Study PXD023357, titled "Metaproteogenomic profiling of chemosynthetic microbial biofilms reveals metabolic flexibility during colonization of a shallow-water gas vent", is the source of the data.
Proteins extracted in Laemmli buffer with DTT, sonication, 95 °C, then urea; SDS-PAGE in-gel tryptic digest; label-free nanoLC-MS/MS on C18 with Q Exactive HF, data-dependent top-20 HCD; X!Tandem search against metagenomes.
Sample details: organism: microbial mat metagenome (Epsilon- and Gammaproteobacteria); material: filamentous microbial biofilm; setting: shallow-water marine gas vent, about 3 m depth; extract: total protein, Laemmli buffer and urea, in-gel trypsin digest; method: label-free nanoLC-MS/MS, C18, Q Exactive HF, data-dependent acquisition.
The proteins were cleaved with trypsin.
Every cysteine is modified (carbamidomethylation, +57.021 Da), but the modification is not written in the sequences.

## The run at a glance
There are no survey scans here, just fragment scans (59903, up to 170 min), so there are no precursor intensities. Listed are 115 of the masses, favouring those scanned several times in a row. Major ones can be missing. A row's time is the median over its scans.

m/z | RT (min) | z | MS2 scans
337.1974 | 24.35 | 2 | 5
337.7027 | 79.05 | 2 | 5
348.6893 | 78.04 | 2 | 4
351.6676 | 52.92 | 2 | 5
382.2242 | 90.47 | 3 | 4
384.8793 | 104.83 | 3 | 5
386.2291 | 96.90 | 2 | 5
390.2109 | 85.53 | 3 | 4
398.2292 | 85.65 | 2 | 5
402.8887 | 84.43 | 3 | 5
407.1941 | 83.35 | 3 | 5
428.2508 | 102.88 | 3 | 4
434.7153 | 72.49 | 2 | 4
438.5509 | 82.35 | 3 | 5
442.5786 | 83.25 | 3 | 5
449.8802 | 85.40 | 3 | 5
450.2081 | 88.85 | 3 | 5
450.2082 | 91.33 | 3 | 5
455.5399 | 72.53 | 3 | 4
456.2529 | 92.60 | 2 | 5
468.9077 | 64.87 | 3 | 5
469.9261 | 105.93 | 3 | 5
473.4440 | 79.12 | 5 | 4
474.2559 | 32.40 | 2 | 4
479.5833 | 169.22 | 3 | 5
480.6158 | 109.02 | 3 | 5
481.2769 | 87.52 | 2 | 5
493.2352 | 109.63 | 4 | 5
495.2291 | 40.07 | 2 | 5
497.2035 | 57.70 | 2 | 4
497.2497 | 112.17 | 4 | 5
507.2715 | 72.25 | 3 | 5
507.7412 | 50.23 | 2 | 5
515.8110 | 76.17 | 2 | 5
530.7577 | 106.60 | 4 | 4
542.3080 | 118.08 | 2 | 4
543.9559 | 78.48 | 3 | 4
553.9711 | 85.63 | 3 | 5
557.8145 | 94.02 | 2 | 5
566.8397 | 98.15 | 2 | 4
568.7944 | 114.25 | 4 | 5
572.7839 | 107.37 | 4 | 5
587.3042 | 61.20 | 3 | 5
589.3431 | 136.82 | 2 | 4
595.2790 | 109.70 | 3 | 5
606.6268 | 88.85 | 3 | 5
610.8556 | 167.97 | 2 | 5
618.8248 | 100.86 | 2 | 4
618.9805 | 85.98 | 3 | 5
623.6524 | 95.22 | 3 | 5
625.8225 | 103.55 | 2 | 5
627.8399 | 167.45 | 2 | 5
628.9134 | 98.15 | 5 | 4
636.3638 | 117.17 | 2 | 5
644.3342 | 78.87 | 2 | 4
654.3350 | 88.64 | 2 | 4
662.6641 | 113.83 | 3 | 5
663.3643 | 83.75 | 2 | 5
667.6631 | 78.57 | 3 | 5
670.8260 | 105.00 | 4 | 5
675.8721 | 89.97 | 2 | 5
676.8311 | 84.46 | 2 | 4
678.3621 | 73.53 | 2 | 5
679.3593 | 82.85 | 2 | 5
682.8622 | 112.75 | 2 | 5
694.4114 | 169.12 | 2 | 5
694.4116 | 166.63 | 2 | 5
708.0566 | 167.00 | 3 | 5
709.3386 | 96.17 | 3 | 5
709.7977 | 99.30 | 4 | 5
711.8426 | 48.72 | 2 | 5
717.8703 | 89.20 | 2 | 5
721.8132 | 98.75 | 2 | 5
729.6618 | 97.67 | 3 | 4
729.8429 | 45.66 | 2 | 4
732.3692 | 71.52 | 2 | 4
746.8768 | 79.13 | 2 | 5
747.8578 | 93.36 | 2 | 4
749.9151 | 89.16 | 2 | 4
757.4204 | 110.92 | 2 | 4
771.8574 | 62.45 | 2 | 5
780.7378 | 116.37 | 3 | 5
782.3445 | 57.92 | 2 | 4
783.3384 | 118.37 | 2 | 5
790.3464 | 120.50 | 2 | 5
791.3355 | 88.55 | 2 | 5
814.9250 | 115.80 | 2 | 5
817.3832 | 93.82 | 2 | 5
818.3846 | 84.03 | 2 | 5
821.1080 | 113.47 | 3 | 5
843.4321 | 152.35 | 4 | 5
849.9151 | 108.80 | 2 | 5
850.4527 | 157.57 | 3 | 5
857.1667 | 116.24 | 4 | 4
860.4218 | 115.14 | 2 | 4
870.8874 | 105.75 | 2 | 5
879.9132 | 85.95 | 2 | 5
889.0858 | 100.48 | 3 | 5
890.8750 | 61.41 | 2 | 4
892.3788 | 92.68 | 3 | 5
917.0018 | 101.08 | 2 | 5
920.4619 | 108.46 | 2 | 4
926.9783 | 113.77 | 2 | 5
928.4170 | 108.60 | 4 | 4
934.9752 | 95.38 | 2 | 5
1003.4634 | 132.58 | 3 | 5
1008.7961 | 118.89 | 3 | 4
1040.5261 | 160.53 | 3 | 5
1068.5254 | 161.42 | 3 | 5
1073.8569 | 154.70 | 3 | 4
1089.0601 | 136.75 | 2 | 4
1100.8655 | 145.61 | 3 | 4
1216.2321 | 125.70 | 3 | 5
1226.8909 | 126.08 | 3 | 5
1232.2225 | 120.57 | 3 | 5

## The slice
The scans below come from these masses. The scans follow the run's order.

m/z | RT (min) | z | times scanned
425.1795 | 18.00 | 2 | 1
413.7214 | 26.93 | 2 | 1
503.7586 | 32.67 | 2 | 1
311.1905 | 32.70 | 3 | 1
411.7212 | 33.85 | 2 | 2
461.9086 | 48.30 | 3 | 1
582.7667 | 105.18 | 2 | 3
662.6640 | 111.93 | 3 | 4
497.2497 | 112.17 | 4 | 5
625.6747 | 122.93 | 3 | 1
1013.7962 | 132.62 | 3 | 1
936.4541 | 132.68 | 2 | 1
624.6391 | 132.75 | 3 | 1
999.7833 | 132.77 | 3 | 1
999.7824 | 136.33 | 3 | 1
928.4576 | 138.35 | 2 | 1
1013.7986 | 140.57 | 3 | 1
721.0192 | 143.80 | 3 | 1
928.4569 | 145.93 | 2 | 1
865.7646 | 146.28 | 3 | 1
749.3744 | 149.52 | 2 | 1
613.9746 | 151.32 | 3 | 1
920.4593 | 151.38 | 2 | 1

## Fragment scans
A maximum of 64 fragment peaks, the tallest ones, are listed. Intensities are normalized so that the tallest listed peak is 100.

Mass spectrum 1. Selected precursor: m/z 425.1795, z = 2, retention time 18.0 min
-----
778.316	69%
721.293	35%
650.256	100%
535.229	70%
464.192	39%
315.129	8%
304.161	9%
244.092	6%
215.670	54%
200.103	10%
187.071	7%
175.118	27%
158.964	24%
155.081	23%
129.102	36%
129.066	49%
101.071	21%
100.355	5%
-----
Fragment ions: a2 = 101.071, b2 = 129.066, y1 = 175.118, internal-AD = 187.071, b3 = 200.103, internal-GAD = 244.092, y2 = 304.161, b4 = 315.129, y3 = 464.192, y4 = 535.229, y5 = 650.256, y6 = 721.293, y7 = 778.316
Putative peptide: AGADACER 0.99

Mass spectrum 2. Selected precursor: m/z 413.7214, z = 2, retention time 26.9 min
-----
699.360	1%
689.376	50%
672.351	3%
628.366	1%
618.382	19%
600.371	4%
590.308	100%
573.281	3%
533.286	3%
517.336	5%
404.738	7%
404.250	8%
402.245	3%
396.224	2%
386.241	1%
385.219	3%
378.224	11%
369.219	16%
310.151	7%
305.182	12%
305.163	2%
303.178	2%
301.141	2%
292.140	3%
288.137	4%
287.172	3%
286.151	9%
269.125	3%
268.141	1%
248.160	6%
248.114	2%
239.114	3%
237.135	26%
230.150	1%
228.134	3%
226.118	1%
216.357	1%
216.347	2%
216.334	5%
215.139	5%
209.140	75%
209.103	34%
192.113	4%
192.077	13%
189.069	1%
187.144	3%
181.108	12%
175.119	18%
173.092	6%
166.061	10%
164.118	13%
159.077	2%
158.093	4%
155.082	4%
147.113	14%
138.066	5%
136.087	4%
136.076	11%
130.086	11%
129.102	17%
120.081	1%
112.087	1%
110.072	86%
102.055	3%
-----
Fragment ions: H immonium = 110.072, R-17 immonium = 112.087, y1-17 = 158.093, y1 = 175.119, internal-GM = 189.069, a2 = 209.140, internal-VQ = 228.134, b2 = 237.135, y2-17 = 286.151, internal-VGM = 288.137, y2 = 303.178, y3-17 = 385.219, y3 = 402.245, y4 = 533.286, y5-17 = 573.281, y5 = 590.308, y6-17 = 672.351, y6 = 689.376
Putative peptide: HVGMVQR 0.99

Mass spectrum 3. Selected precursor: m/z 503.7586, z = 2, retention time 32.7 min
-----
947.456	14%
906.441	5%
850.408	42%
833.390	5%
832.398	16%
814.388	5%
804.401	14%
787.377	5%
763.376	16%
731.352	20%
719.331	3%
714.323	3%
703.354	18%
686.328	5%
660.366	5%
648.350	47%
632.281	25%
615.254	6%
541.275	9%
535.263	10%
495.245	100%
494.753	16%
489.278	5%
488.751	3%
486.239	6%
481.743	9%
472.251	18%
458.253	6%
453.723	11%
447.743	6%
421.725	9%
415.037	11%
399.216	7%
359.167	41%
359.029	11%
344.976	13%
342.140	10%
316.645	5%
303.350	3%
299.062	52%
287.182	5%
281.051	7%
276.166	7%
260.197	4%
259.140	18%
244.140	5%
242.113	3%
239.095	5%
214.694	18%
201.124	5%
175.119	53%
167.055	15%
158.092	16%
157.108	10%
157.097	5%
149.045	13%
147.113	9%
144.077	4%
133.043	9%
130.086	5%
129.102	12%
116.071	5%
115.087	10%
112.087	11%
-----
Fragment ions: R-17 immonium = 112.087, C(cam) immonium = 133.043, y1-18 = 157.108, y1-17 = 158.092, y1 = 175.119, internal-VT = 201.124, b2 = 244.140, y2-17 = 259.140, y2 = 276.166, b5^2 = 316.645, b3-17 = 342.140, b3 = 359.167, b4 = 472.251, precursor-18^2 = 494.753, precursor-17^2 = 495.245, y4 = 535.263, b5-17 = 615.254, b5 = 632.281, y5 = 648.350, a6 = 703.354, b6-17 = 714.323, b6 = 731.352, y6 = 763.376, a7 = 804.401, b7-18 = 814.388, b7 = 832.398, y7 = 850.408
Putative peptide: RSDICVTR 0.99

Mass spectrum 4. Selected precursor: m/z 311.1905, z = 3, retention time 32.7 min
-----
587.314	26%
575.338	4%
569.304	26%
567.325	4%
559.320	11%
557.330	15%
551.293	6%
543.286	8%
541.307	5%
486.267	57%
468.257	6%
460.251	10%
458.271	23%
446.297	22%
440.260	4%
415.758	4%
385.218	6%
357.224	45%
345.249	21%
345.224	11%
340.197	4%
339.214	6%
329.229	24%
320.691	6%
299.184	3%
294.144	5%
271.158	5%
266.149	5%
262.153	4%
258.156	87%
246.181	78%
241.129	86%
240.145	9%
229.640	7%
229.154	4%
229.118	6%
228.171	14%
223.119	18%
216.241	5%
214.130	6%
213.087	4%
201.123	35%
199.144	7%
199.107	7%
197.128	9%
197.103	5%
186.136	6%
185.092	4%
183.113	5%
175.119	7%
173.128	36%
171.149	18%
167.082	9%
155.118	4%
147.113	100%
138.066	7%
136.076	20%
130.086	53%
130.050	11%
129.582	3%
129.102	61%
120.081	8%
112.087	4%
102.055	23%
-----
Fragment ions: E immonium = 102.055, R-17 immonium = 112.087, y1-18 = 129.102, y1-17 = 130.086, y1 = 147.113, internal-VV-28 = 171.149, y3^2 = 173.128, b2-18 = 183.113, internal-VV = 199.144, b2 = 201.123, y2-18 = 228.171, internal-EV = 229.118, y2-17 = 229.154, b4^2 = 229.640, internal-RT-18 = 240.145, y2 = 246.181, internal-RT = 258.156, a3 = 329.229, b3-18 = 339.214, b3-17 = 340.197, y3 = 345.249, b3 = 357.224, y7^2 = 415.758, b4-18 = 440.260, b4 = 458.271, internal-VRTE = 486.267, y5-18 = 557.330, a5 = 559.320, b5-18 = 569.304, y5 = 575.338, b5 = 587.314
Putative peptide: TVRTEVVK 0.99

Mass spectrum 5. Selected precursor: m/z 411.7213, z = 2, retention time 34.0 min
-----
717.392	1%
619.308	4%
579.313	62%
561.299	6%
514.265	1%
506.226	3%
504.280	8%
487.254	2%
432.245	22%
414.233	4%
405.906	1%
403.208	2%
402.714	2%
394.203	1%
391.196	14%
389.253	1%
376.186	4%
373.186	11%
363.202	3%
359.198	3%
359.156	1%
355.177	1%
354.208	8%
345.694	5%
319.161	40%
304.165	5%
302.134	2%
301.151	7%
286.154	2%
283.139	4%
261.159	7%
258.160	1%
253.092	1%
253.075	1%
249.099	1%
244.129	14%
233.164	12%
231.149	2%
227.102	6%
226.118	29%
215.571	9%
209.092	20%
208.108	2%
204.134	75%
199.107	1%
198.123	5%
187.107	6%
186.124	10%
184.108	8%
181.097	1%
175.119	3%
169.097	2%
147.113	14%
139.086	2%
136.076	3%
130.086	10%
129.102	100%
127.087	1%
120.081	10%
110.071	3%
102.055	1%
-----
Fragment ions: F immonium = 120.081, y1-18 = 129.102, y1-17 = 130.086, y1 = 147.113, y2-18 = 186.124, y2-17 = 187.107, y2 = 204.134, b2-18 = 226.118, b2-17 = 227.102, internal-FI-28 = 233.164, b2 = 244.129, internal-FI = 261.159, y3-18 = 301.151, y3-17 = 302.134, y3 = 319.161, y6-17^2 = 345.694, y6^2 = 354.208, a3 = 363.202, b3-18 = 373.186, internal-FID = 376.186, internal-KFI = 389.253, b3 = 391.196, precursor-18^2 = 402.714, precursor-17^2 = 403.208, y4-18 = 414.233, y4 = 432.245, b4-17 = 487.254, b4 = 504.280, y5-18 = 561.299, y5 = 579.313, b5 = 619.308
Putative peptide: DKFIDGK 0.95

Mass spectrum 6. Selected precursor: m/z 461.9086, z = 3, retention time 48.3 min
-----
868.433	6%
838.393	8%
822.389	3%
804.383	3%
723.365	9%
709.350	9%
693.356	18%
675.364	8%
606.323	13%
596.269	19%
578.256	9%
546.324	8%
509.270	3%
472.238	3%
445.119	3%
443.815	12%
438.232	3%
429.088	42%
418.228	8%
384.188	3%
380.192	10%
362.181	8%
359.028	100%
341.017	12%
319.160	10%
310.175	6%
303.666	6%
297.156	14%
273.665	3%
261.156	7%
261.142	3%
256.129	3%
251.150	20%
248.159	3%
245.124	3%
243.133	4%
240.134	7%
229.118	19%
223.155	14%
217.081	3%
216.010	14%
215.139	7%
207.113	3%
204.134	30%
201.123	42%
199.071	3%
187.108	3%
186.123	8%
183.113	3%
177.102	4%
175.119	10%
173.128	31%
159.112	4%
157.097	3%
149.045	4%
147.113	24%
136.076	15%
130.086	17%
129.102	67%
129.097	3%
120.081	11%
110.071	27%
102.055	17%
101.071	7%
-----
Fragment ions: E immonium = 102.055, H immonium = 110.071, y1-18 = 129.102, y1-17 = 130.086, y1 = 147.113, y2-18 = 186.123, y2-17 = 187.108, y2 = 204.134, a2 = 223.155, b2 = 251.150, y5^2 = 273.665, y3 = 319.160, b3-18 = 362.181, b3 = 380.192, y4 = 418.228, internal-EKVD = 472.238, y5 = 546.324, b5-18 = 578.256, b5 = 596.269, y6 = 675.364, b6 = 709.350, b7 = 838.393
Putative peptide: HLESELEKVDGK 0.99

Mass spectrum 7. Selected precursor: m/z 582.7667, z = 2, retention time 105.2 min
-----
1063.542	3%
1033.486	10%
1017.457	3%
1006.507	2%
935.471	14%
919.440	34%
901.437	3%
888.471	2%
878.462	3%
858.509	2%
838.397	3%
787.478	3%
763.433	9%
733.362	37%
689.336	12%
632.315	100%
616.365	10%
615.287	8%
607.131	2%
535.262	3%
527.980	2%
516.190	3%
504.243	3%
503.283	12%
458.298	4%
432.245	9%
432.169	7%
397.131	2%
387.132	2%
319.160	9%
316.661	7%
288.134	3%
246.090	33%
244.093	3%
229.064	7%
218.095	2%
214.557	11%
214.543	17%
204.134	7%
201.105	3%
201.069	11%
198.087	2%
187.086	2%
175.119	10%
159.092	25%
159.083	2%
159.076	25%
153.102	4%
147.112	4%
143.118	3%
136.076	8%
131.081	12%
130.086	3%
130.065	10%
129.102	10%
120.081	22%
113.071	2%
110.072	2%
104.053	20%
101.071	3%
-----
Fragment ions: M immonium = 104.053, W immonium = 159.092, y1 = 175.119, a2 = 218.095, b2-17 = 229.064, b2 = 246.090, internal-WT = 288.134, y5^2 = 316.661, b3 = 432.169, b4-17 = 516.190, y4 = 535.262, y5-17 = 615.287, y5 = 632.315, y6 = 733.362, y7-18 = 901.437, y7 = 919.440, y8 = 1033.486
Putative peptide: MNWTPSSWR 0.99

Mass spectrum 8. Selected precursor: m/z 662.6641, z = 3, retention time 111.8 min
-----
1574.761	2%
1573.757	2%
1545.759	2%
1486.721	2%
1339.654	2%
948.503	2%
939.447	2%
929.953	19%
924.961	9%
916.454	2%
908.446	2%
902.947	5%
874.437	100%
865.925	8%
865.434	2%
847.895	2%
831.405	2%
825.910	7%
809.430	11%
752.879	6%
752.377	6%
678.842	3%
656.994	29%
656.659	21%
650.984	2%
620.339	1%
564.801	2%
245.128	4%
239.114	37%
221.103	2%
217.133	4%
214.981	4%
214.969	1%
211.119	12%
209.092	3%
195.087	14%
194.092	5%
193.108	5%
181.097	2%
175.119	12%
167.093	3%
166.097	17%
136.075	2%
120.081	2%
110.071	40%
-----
Fragment ions: H immonium = 110.071, F immonium = 120.081, Y immonium = 136.075, y1 = 175.119, a2 = 211.119, internal-PF-28 = 217.133, b2-18 = 221.103, b2 = 239.114, internal-PF = 245.128, y8^2 = 564.801, precursor-18^3 = 656.659, precursor-17^3 = 656.994, y10^2 = 678.842, y11^2 = 752.377, y11^2 isotope = 752.879, y6 = 809.430, y12^2 = 825.910, b13-18^2 = 847.895, y13-17^2 = 865.925, y13^2 = 874.437, y14-17^2 = 916.454, y14^2 = 924.961, y7-17 = 948.503, y10-17 = 1339.654, y11-17 = 1486.721
Putative peptide: HTPFFNNYRPQFYVR 0.99

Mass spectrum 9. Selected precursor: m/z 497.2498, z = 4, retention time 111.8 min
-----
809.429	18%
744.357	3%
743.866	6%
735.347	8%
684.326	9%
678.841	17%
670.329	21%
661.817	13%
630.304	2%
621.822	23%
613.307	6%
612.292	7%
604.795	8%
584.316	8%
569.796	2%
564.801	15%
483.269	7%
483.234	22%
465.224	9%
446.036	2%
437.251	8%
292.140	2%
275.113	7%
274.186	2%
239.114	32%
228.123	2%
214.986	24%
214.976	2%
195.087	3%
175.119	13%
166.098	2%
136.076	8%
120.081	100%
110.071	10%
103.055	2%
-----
Same neutral mass as scan 8, in a different charge state and at about the same time. Recurring here: scan 8's b2, y1, y6, y8^2 and y10^2.
Fragment ions: H immonium = 110.071, F immonium = 120.081, Y immonium = 136.076, y1 = 175.119, b2 = 239.114, y2 = 274.186, y3 = 437.251, b4-18 = 465.224, b4 = 483.234, y7^2 = 483.269, y8^2 = 564.801, y4 = 584.316, b5-18 = 612.292, y9-17^2 = 613.307, y9^2 = 621.822, b5 = 630.304, y10-17^2 = 670.329, y10^2 = 678.841, y11-17^2 = 743.866, y6 = 809.429
Putative peptide: HTPFFNNYRPQFYVR 0.99

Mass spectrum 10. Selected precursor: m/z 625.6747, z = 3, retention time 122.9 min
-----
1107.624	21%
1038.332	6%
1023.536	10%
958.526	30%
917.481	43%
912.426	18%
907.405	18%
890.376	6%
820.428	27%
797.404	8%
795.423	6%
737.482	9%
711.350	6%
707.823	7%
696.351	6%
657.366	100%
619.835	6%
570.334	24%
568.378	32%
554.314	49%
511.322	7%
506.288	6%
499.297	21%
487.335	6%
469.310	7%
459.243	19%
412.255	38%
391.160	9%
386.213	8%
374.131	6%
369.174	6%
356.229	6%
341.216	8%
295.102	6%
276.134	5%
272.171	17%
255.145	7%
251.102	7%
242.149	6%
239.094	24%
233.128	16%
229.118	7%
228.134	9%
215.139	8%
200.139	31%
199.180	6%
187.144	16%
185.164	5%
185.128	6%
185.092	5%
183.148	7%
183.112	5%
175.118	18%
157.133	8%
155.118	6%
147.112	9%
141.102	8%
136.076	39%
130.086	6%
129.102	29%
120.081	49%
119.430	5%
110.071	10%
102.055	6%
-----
Fragment ions: F immonium = 120.081, Y immonium = 136.076, internal-AL-28 = 157.133, y1 = 175.118, internal-AL = 185.128, internal-VQ-28 = 200.139, internal-VQ = 228.134, internal-QI = 242.149, internal-YS = 251.102, y2-17 = 255.145, y2 = 272.171, internal-FQ = 276.134, internal-VQI = 341.216, b3 = 356.229, y3 = 386.213, internal-FQD = 391.160, y8^2 = 459.243, b4 = 469.310, y4 = 499.297, b5 = 568.378, y5 = 570.334, y6 = 657.366, y7 = 820.428, y8 = 917.481, b8 = 958.526
Putative peptide: KVQIVFQDPYSALNPR 0.99

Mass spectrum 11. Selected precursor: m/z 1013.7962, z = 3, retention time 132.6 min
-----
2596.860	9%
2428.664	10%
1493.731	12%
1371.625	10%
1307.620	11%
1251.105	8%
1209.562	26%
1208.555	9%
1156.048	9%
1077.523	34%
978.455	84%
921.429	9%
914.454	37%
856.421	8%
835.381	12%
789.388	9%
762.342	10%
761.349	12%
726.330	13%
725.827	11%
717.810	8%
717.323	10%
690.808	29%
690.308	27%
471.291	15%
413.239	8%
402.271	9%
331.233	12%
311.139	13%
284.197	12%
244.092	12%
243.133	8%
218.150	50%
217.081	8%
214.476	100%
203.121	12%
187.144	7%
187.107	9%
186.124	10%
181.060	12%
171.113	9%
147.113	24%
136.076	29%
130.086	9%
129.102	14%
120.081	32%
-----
Fragment ions: no assignments
Putative peptide: no peptide assigned

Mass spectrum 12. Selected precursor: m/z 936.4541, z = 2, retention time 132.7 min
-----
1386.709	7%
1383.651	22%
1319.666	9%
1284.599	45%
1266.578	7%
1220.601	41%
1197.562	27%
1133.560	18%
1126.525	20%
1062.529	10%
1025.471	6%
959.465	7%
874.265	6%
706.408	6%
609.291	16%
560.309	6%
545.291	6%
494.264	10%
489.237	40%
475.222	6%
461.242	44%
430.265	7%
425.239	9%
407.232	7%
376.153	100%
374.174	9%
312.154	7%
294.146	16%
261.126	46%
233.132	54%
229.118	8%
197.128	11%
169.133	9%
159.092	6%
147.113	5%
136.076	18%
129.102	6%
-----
Fragment ions: y1-18 = 129.102, y1 = 147.113, b2-64 = 197.128, internal-ID = 229.118, a2 = 233.132, b2 = 261.126, y2 = 294.146, b3-64 = 312.154, b3 = 376.153, y3 = 407.232, b4-64 = 425.239, y4-64 = 430.265, a4 = 461.242, b4 = 489.237, y4 = 494.264, y5-64 = 545.291, y5 = 609.291, y9 = 1025.471, y10-64 = 1062.529, y10 = 1126.525, y11-64 = 1133.560, y11 = 1197.562, y12-64 = 1220.601, y12-18 = 1266.578, y12 = 1284.599, y13-64 = 1319.666, y13 = 1383.651
Putative peptide: M[Oxidation]IDIVSATSDTIDSLM[Oxidation]K 0.99

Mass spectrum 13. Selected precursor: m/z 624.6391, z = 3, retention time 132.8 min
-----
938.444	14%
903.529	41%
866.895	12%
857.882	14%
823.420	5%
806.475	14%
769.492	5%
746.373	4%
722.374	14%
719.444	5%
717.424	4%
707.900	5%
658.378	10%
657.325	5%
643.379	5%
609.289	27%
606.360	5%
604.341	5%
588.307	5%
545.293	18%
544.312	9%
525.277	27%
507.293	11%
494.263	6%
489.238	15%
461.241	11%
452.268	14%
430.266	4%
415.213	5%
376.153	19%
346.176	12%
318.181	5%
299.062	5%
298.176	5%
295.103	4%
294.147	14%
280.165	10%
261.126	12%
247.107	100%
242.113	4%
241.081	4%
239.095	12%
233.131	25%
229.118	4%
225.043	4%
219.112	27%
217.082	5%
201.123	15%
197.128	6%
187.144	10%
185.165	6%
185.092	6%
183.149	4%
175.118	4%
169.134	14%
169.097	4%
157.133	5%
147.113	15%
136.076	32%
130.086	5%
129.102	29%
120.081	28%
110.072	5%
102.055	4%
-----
Same neutral mass as scan 12, at another charge and at about the same time. Recurring here: scan 12's b2, b3, b4, y1, y2, y4 and y5.
Fragment ions: y1-18 = 129.102, y1-17 = 130.086, y1 = 147.113, b2-64 = 197.128, a2 = 233.131, b2 = 261.126, y2 = 294.147, b3 = 376.153, y4-64 = 430.266, a4 = 461.241, b4 = 489.238, y4 = 494.263, y5-64 = 545.293, b5 = 588.307, y5 = 609.289, b6-18 = 657.325, y6-64 = 658.378, y6 = 722.374, b7 = 746.373, y7 = 823.420, y8 = 938.444
Putative peptide: M[Oxidation]IDIVSATSDTIDSLM[Oxidation]K 0.99

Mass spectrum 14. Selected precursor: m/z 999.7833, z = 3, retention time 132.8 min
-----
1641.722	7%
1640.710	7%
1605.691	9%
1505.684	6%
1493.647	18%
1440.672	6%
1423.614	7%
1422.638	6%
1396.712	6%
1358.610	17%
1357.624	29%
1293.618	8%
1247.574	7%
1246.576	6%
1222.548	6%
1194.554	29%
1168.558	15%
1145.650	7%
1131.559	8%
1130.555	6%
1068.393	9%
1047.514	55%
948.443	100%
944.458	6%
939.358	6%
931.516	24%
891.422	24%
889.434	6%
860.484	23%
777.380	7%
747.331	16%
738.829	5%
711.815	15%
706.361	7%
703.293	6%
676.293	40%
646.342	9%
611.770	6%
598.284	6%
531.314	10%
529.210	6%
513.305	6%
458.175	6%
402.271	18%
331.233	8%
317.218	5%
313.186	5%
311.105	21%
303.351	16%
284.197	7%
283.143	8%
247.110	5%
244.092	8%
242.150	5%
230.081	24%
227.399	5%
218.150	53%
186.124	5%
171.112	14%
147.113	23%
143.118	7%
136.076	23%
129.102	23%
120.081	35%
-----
Fragment ions: F immonium = 120.081, y1-18 = 129.102, Y immonium = 136.076, a2 = 143.118, y1 = 147.113, b2 = 171.112, internal-GK = 186.124, y2 = 218.150, b3 = 284.197, y3 = 331.233, y4 = 402.271, y5-18 = 513.305, y5 = 531.314, y6 = 646.342, y7 = 777.380, y8 = 891.422, y9 = 948.443, y10 = 1047.514
Putative peptide: GLLEGKYDDMN[Deamidated]EAAFYMVGNMDEAIAK selected as M+1 0.90

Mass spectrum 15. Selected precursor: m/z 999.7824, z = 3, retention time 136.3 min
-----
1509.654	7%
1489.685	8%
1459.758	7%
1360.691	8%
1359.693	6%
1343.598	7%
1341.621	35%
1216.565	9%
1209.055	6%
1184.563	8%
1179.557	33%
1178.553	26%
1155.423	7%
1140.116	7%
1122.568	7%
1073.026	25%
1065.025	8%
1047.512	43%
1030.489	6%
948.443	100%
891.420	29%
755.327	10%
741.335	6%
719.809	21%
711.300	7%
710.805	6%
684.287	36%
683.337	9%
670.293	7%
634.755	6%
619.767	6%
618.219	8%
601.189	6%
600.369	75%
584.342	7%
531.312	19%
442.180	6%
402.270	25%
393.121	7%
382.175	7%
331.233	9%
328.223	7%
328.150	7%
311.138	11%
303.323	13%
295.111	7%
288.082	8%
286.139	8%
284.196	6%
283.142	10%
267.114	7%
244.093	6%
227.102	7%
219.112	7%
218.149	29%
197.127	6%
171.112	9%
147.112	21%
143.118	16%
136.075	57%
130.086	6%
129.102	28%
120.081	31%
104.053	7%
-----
Fragment ions: M immonium = 104.053, F immonium = 120.081, y1-18 = 129.102, y1-17 = 130.086, Y immonium = 136.075, a2 = 143.118, y1 = 147.112, b2 = 171.112, y2 = 218.149, internal-AF = 219.112, internal-YM-28 = 267.114, internal-FY-28 = 283.142, b3 = 284.196, internal-YM = 295.111, internal-FY = 311.138, y3 = 331.233, internal-AFY = 382.175, y4 = 402.270, internal-FYM = 442.180, y5 = 531.312, b13-17^2 = 710.805, y8 = 891.420, y9 = 948.443, y10-17 = 1030.489, y10 = 1047.512, y11 = 1178.553, y11 isotope = 1179.557, y12 = 1341.621
Putative peptide: GLLEGKYDDMN[Deamidated]EAAFYMVGNMDEAIAK selected as M+1 0.90

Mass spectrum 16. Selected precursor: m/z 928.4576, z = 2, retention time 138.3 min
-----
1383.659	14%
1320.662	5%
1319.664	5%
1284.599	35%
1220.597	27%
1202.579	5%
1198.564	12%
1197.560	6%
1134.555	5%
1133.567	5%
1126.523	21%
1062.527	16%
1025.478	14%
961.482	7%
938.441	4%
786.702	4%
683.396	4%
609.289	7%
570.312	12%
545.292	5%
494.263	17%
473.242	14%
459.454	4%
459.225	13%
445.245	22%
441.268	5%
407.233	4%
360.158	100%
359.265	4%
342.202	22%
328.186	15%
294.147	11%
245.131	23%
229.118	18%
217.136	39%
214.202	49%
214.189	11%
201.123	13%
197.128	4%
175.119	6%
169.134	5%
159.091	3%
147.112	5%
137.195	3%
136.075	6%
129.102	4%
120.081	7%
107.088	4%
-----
Relative to scan 12, the neutral mass is about 15.99 Da lighter. Shared peaks include scan 12's y3, y4, y5, y9, y10, y11, y12 and y13. Moved by the same mass: that scan's b2 to 245.131, b3 to 360.158, b4 to 473.242.
Fragment ions: y1-18 = 129.102, y1 = 147.112, internal-SL = 201.123, a2 = 217.136, internal-ID = 229.118, b2 = 245.131, y2 = 294.147, internal-DIV = 328.186, internal-IDI = 342.202, b3 = 360.158, y3 = 407.233, internal-IDIV = 441.268, a4 = 445.245, b4 = 473.242, y4 = 494.263, y5-64 = 545.292, y5 = 609.289, y8 = 938.441, y9-64 = 961.482, y9 = 1025.478, y10-64 = 1062.527, y10 = 1126.523, y11-64 = 1133.567, y11 = 1197.560, y12-64 = 1220.597, y12 = 1284.599, y13-64 = 1319.664, y13-64 isotope = 1320.662, y13 = 1383.659
Putative peptide: MIDIVSATSDTIDSLM[Oxidation]K 0.99

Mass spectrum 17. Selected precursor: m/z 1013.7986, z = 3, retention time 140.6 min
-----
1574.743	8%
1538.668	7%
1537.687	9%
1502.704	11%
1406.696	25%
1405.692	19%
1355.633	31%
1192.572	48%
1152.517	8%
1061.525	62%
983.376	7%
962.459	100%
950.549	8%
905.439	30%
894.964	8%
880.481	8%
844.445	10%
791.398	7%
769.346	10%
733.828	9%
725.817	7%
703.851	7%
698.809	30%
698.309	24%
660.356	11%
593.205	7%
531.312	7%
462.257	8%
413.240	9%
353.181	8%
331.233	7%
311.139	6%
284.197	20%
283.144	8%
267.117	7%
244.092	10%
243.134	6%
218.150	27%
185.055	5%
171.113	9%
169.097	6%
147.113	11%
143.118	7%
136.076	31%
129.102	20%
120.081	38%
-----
Fragment ions: no assignments
Putative peptide: unidentified

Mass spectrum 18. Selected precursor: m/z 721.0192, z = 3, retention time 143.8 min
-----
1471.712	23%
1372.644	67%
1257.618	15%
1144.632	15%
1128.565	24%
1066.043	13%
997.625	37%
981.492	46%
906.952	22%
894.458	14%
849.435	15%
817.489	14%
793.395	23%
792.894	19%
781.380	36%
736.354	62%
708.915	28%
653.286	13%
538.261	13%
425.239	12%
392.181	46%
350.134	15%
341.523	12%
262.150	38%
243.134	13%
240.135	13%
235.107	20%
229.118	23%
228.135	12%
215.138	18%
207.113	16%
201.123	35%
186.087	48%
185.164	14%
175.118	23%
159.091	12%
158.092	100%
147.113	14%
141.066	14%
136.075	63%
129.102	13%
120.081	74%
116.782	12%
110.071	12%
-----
Fragment ions: F immonium = 120.081, Y immonium = 136.075, a2 = 158.092, y1 = 175.118, b2 = 186.087, internal-SI = 201.123, internal-AY-28 = 207.113, internal-DL = 229.118, internal-AY = 235.107, y2 = 262.150, internal-AYD = 350.134, internal-YDL = 392.181, y4 = 538.261, y5 = 653.286, y12^2 = 736.354, y6 = 781.380, y13^2 = 792.894, y13^2 isotope = 793.395, y14^2 = 849.435, y7 = 894.458, y15^2 = 906.952, y8 = 981.492, y9 = 1128.565, y10 = 1257.618, y11 = 1372.644, y12 = 1471.712
Putative peptide: NAYDLLVDEFSIKDFESR 0.99

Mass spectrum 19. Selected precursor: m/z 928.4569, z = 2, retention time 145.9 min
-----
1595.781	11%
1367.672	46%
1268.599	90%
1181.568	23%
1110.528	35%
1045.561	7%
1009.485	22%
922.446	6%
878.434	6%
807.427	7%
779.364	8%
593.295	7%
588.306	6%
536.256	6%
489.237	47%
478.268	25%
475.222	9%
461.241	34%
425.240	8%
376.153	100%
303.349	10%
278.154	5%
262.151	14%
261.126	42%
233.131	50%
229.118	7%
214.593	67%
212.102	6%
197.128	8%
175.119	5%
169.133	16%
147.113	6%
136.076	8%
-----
Compared with scan 12, this peptide measures about 15.99 Da lighter. Shared peaks include that scan's b2, b3, b4 and y1. Shifted by that mass: that scan's y2 to 278.154, y4 to 478.268, y5 to 593.295, y9 to 1009.485, y10 to 1110.528.
Fragment ions: y1 = 147.113, b2-64 = 197.128, internal-ID = 229.118, a2 = 233.131, b2 = 261.126, y2 = 278.154, b3 = 376.153, b4-64 = 425.240, y4-17 = 461.241, y4 = 478.268, b4 = 489.237, b5 = 588.306, y5 = 593.295, y7 = 807.427, y8 = 922.446, y9 = 1009.485, y10 = 1110.528, y11 = 1181.568, y12 = 1268.599, y13 = 1367.672, y15 = 1595.781
Putative peptide: M[Oxidation]IDIVSATSDTIDSLMK 0.99

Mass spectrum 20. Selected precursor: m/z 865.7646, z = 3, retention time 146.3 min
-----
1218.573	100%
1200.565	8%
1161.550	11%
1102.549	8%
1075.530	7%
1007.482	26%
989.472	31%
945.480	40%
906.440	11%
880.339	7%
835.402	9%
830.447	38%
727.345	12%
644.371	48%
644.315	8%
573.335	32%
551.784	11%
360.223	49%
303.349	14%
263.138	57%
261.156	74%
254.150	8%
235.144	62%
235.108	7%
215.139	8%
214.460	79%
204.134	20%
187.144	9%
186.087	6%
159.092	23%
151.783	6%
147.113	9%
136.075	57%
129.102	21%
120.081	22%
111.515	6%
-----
Fragment ions: y1-18 = 129.102, Y immonium = 136.075, y1 = 147.113, W immonium = 159.092, internal-AN = 186.087, internal-TI-28 = 187.144, y2 = 204.134, internal-TI = 215.139, a2 = 235.144, y3 = 261.156, b2 = 263.138, y4 = 360.223, y6 = 573.335, y7 = 644.371, y8 = 830.447, b7 = 835.402, b8 = 906.440, y9 = 945.480, b9-18 = 989.472, b9 = 1007.482, b10-18 = 1102.549, y11 = 1161.550, y12-18 = 1200.565, y12 = 1218.573
Putative peptide: YVLGECLATIGTVGSEDWANVVGGK 0.99

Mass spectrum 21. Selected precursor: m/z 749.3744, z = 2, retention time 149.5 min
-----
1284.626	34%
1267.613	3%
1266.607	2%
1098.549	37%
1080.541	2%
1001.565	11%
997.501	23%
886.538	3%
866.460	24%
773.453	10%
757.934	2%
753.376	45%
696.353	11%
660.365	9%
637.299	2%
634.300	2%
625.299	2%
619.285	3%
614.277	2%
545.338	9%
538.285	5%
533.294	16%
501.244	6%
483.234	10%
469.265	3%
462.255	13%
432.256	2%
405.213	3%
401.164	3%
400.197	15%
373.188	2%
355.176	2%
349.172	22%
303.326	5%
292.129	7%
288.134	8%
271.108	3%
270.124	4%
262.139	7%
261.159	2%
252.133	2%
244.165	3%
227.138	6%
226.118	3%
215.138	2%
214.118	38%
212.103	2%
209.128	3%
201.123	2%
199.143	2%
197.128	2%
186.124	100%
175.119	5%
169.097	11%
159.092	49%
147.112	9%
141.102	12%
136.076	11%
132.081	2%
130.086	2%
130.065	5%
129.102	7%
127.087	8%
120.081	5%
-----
Fragment ions: y1-18 = 129.102, y1-17 = 130.086, Y immonium = 136.076, y1 = 147.112, W immonium = 159.092, a2 = 186.124, internal-LS = 201.123, b2 = 214.118, y2 = 262.139, internal-WT-18 = 270.124, internal-WT = 288.134, internal-GYA = 292.129, y3 = 349.172, b3 = 400.197, internal-LGYA = 405.213, y4 = 462.255, b4-18 = 483.234, b4 = 501.244, y5 = 533.294, b5-18 = 614.277, y11-17^2 = 634.300, y6 = 696.353, y7 = 753.376, y8 = 866.460, y9 = 997.501, y10-18 = 1080.541, y10 = 1098.549, y11-18 = 1266.607, y11-18 isotope = 1267.613, y11 = 1284.626
Putative peptide: NVWTMLGYALSDK 0.99

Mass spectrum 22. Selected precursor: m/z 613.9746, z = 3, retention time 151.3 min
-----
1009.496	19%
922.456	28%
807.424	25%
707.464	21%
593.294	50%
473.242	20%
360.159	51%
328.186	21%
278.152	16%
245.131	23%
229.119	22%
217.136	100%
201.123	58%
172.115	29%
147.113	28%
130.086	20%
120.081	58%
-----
Relative to scan 19, the neutral mass is about 16.00 Da lighter. Shared peaks include that scan's y1, y2, y5, y7, y8 and y9. Shifted by that mass: scan 19's b2 to 245.131, b3 to 360.159, b4 to 473.242.
Fragment ions: y1-17 = 130.086, y1 = 147.113, internal-SL = 201.123, a2 = 217.136, internal-ID = 229.119, b2 = 245.131, y2 = 278.152, internal-DIV = 328.186, b3 = 360.159, b4 = 473.242, y5 = 593.294, y7 = 807.424, y8 = 922.456, y9 = 1009.496
Putative peptide: MIDIVSATSDTIDSLMK 0.99

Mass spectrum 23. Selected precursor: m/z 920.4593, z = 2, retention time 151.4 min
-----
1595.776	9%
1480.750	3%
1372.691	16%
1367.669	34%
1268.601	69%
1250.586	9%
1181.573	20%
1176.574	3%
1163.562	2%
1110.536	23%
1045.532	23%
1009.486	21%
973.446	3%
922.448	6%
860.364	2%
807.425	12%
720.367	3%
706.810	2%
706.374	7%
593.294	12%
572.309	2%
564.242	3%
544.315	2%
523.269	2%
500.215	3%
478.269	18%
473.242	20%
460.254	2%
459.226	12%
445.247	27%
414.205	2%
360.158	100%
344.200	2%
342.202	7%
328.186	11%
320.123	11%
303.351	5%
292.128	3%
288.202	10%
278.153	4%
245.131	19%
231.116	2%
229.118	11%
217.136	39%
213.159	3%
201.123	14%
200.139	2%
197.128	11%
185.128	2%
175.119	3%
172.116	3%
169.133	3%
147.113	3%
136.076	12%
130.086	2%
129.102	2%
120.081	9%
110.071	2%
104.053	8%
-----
Same neutral mass as scan 22, in a different charge state and at about the same time. Recurring here: scan 22's b3, b4, y1, y2, y5, y7, y8 and y9.
Fragment ions: M immonium = 104.053, y1-18 = 129.102, y1-17 = 130.086, y1 = 147.113, internal-SL = 201.123, internal-IV = 213.159, a2 = 217.136, internal-ID = 229.118, b2 = 245.131, y2 = 278.153, internal-DIV = 328.186, internal-IDI = 342.202, b3 = 360.158, a4 = 445.247, y4-18 = 460.254, b4 = 473.242, y4 = 478.269, a5 = 544.315, b5 = 572.309, y5 = 593.294, y6 = 706.374, y7 = 807.425, y8 = 922.448, y9 = 1009.486, y10 = 1110.536, y11-18 = 1163.562, y11 = 1181.573, y12-18 = 1250.586, y12 = 1268.601, y13 = 1367.669, y14 = 1480.750, y15 = 1595.776
Putative peptide: MIDIVSATSDTIDSLMK 0.99

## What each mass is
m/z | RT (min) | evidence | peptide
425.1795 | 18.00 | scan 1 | AGADACER
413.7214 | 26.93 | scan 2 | HVGMVQR
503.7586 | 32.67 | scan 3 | RSDICVTR
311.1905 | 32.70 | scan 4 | TVRTEVVK
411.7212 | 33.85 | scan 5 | DKFIDGK
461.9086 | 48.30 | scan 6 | HLESELEKVDGK
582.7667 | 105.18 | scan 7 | MNWTPSSWR
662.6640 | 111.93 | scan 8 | HTPFFNNYRPQFYVR
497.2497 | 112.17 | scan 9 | HTPFFNNYRPQFYVR
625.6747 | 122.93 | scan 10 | KVQIVFQDPYSALNPR
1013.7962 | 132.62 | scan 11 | no label
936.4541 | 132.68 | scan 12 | M[Oxidation]IDIVSATSDTIDSLM[Oxidation]K
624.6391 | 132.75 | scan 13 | M[Oxidation]IDIVSATSDTIDSLM[Oxidation]K
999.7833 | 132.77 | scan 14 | GLLEGKYDDMN[Deamidated]EAAFYMVGNMDEAIAK selected as M+1
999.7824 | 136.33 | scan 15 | GLLEGKYDDMN[Deamidated]EAAFYMVGNMDEAIAK selected as M+1
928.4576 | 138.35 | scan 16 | MIDIVSATSDTIDSLM[Oxidation]K
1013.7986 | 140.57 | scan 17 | no label
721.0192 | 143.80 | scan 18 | NAYDLLVDEFSIKDFESR
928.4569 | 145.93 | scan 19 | M[Oxidation]IDIVSATSDTIDSLMK
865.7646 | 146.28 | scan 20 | YVLGECLATIGTVGSEDWANVVGGK
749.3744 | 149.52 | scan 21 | NVWTMLGYALSDK
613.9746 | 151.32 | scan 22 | MIDIVSATSDTIDSLMK
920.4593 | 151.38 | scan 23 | MIDIVSATSDTIDSLMK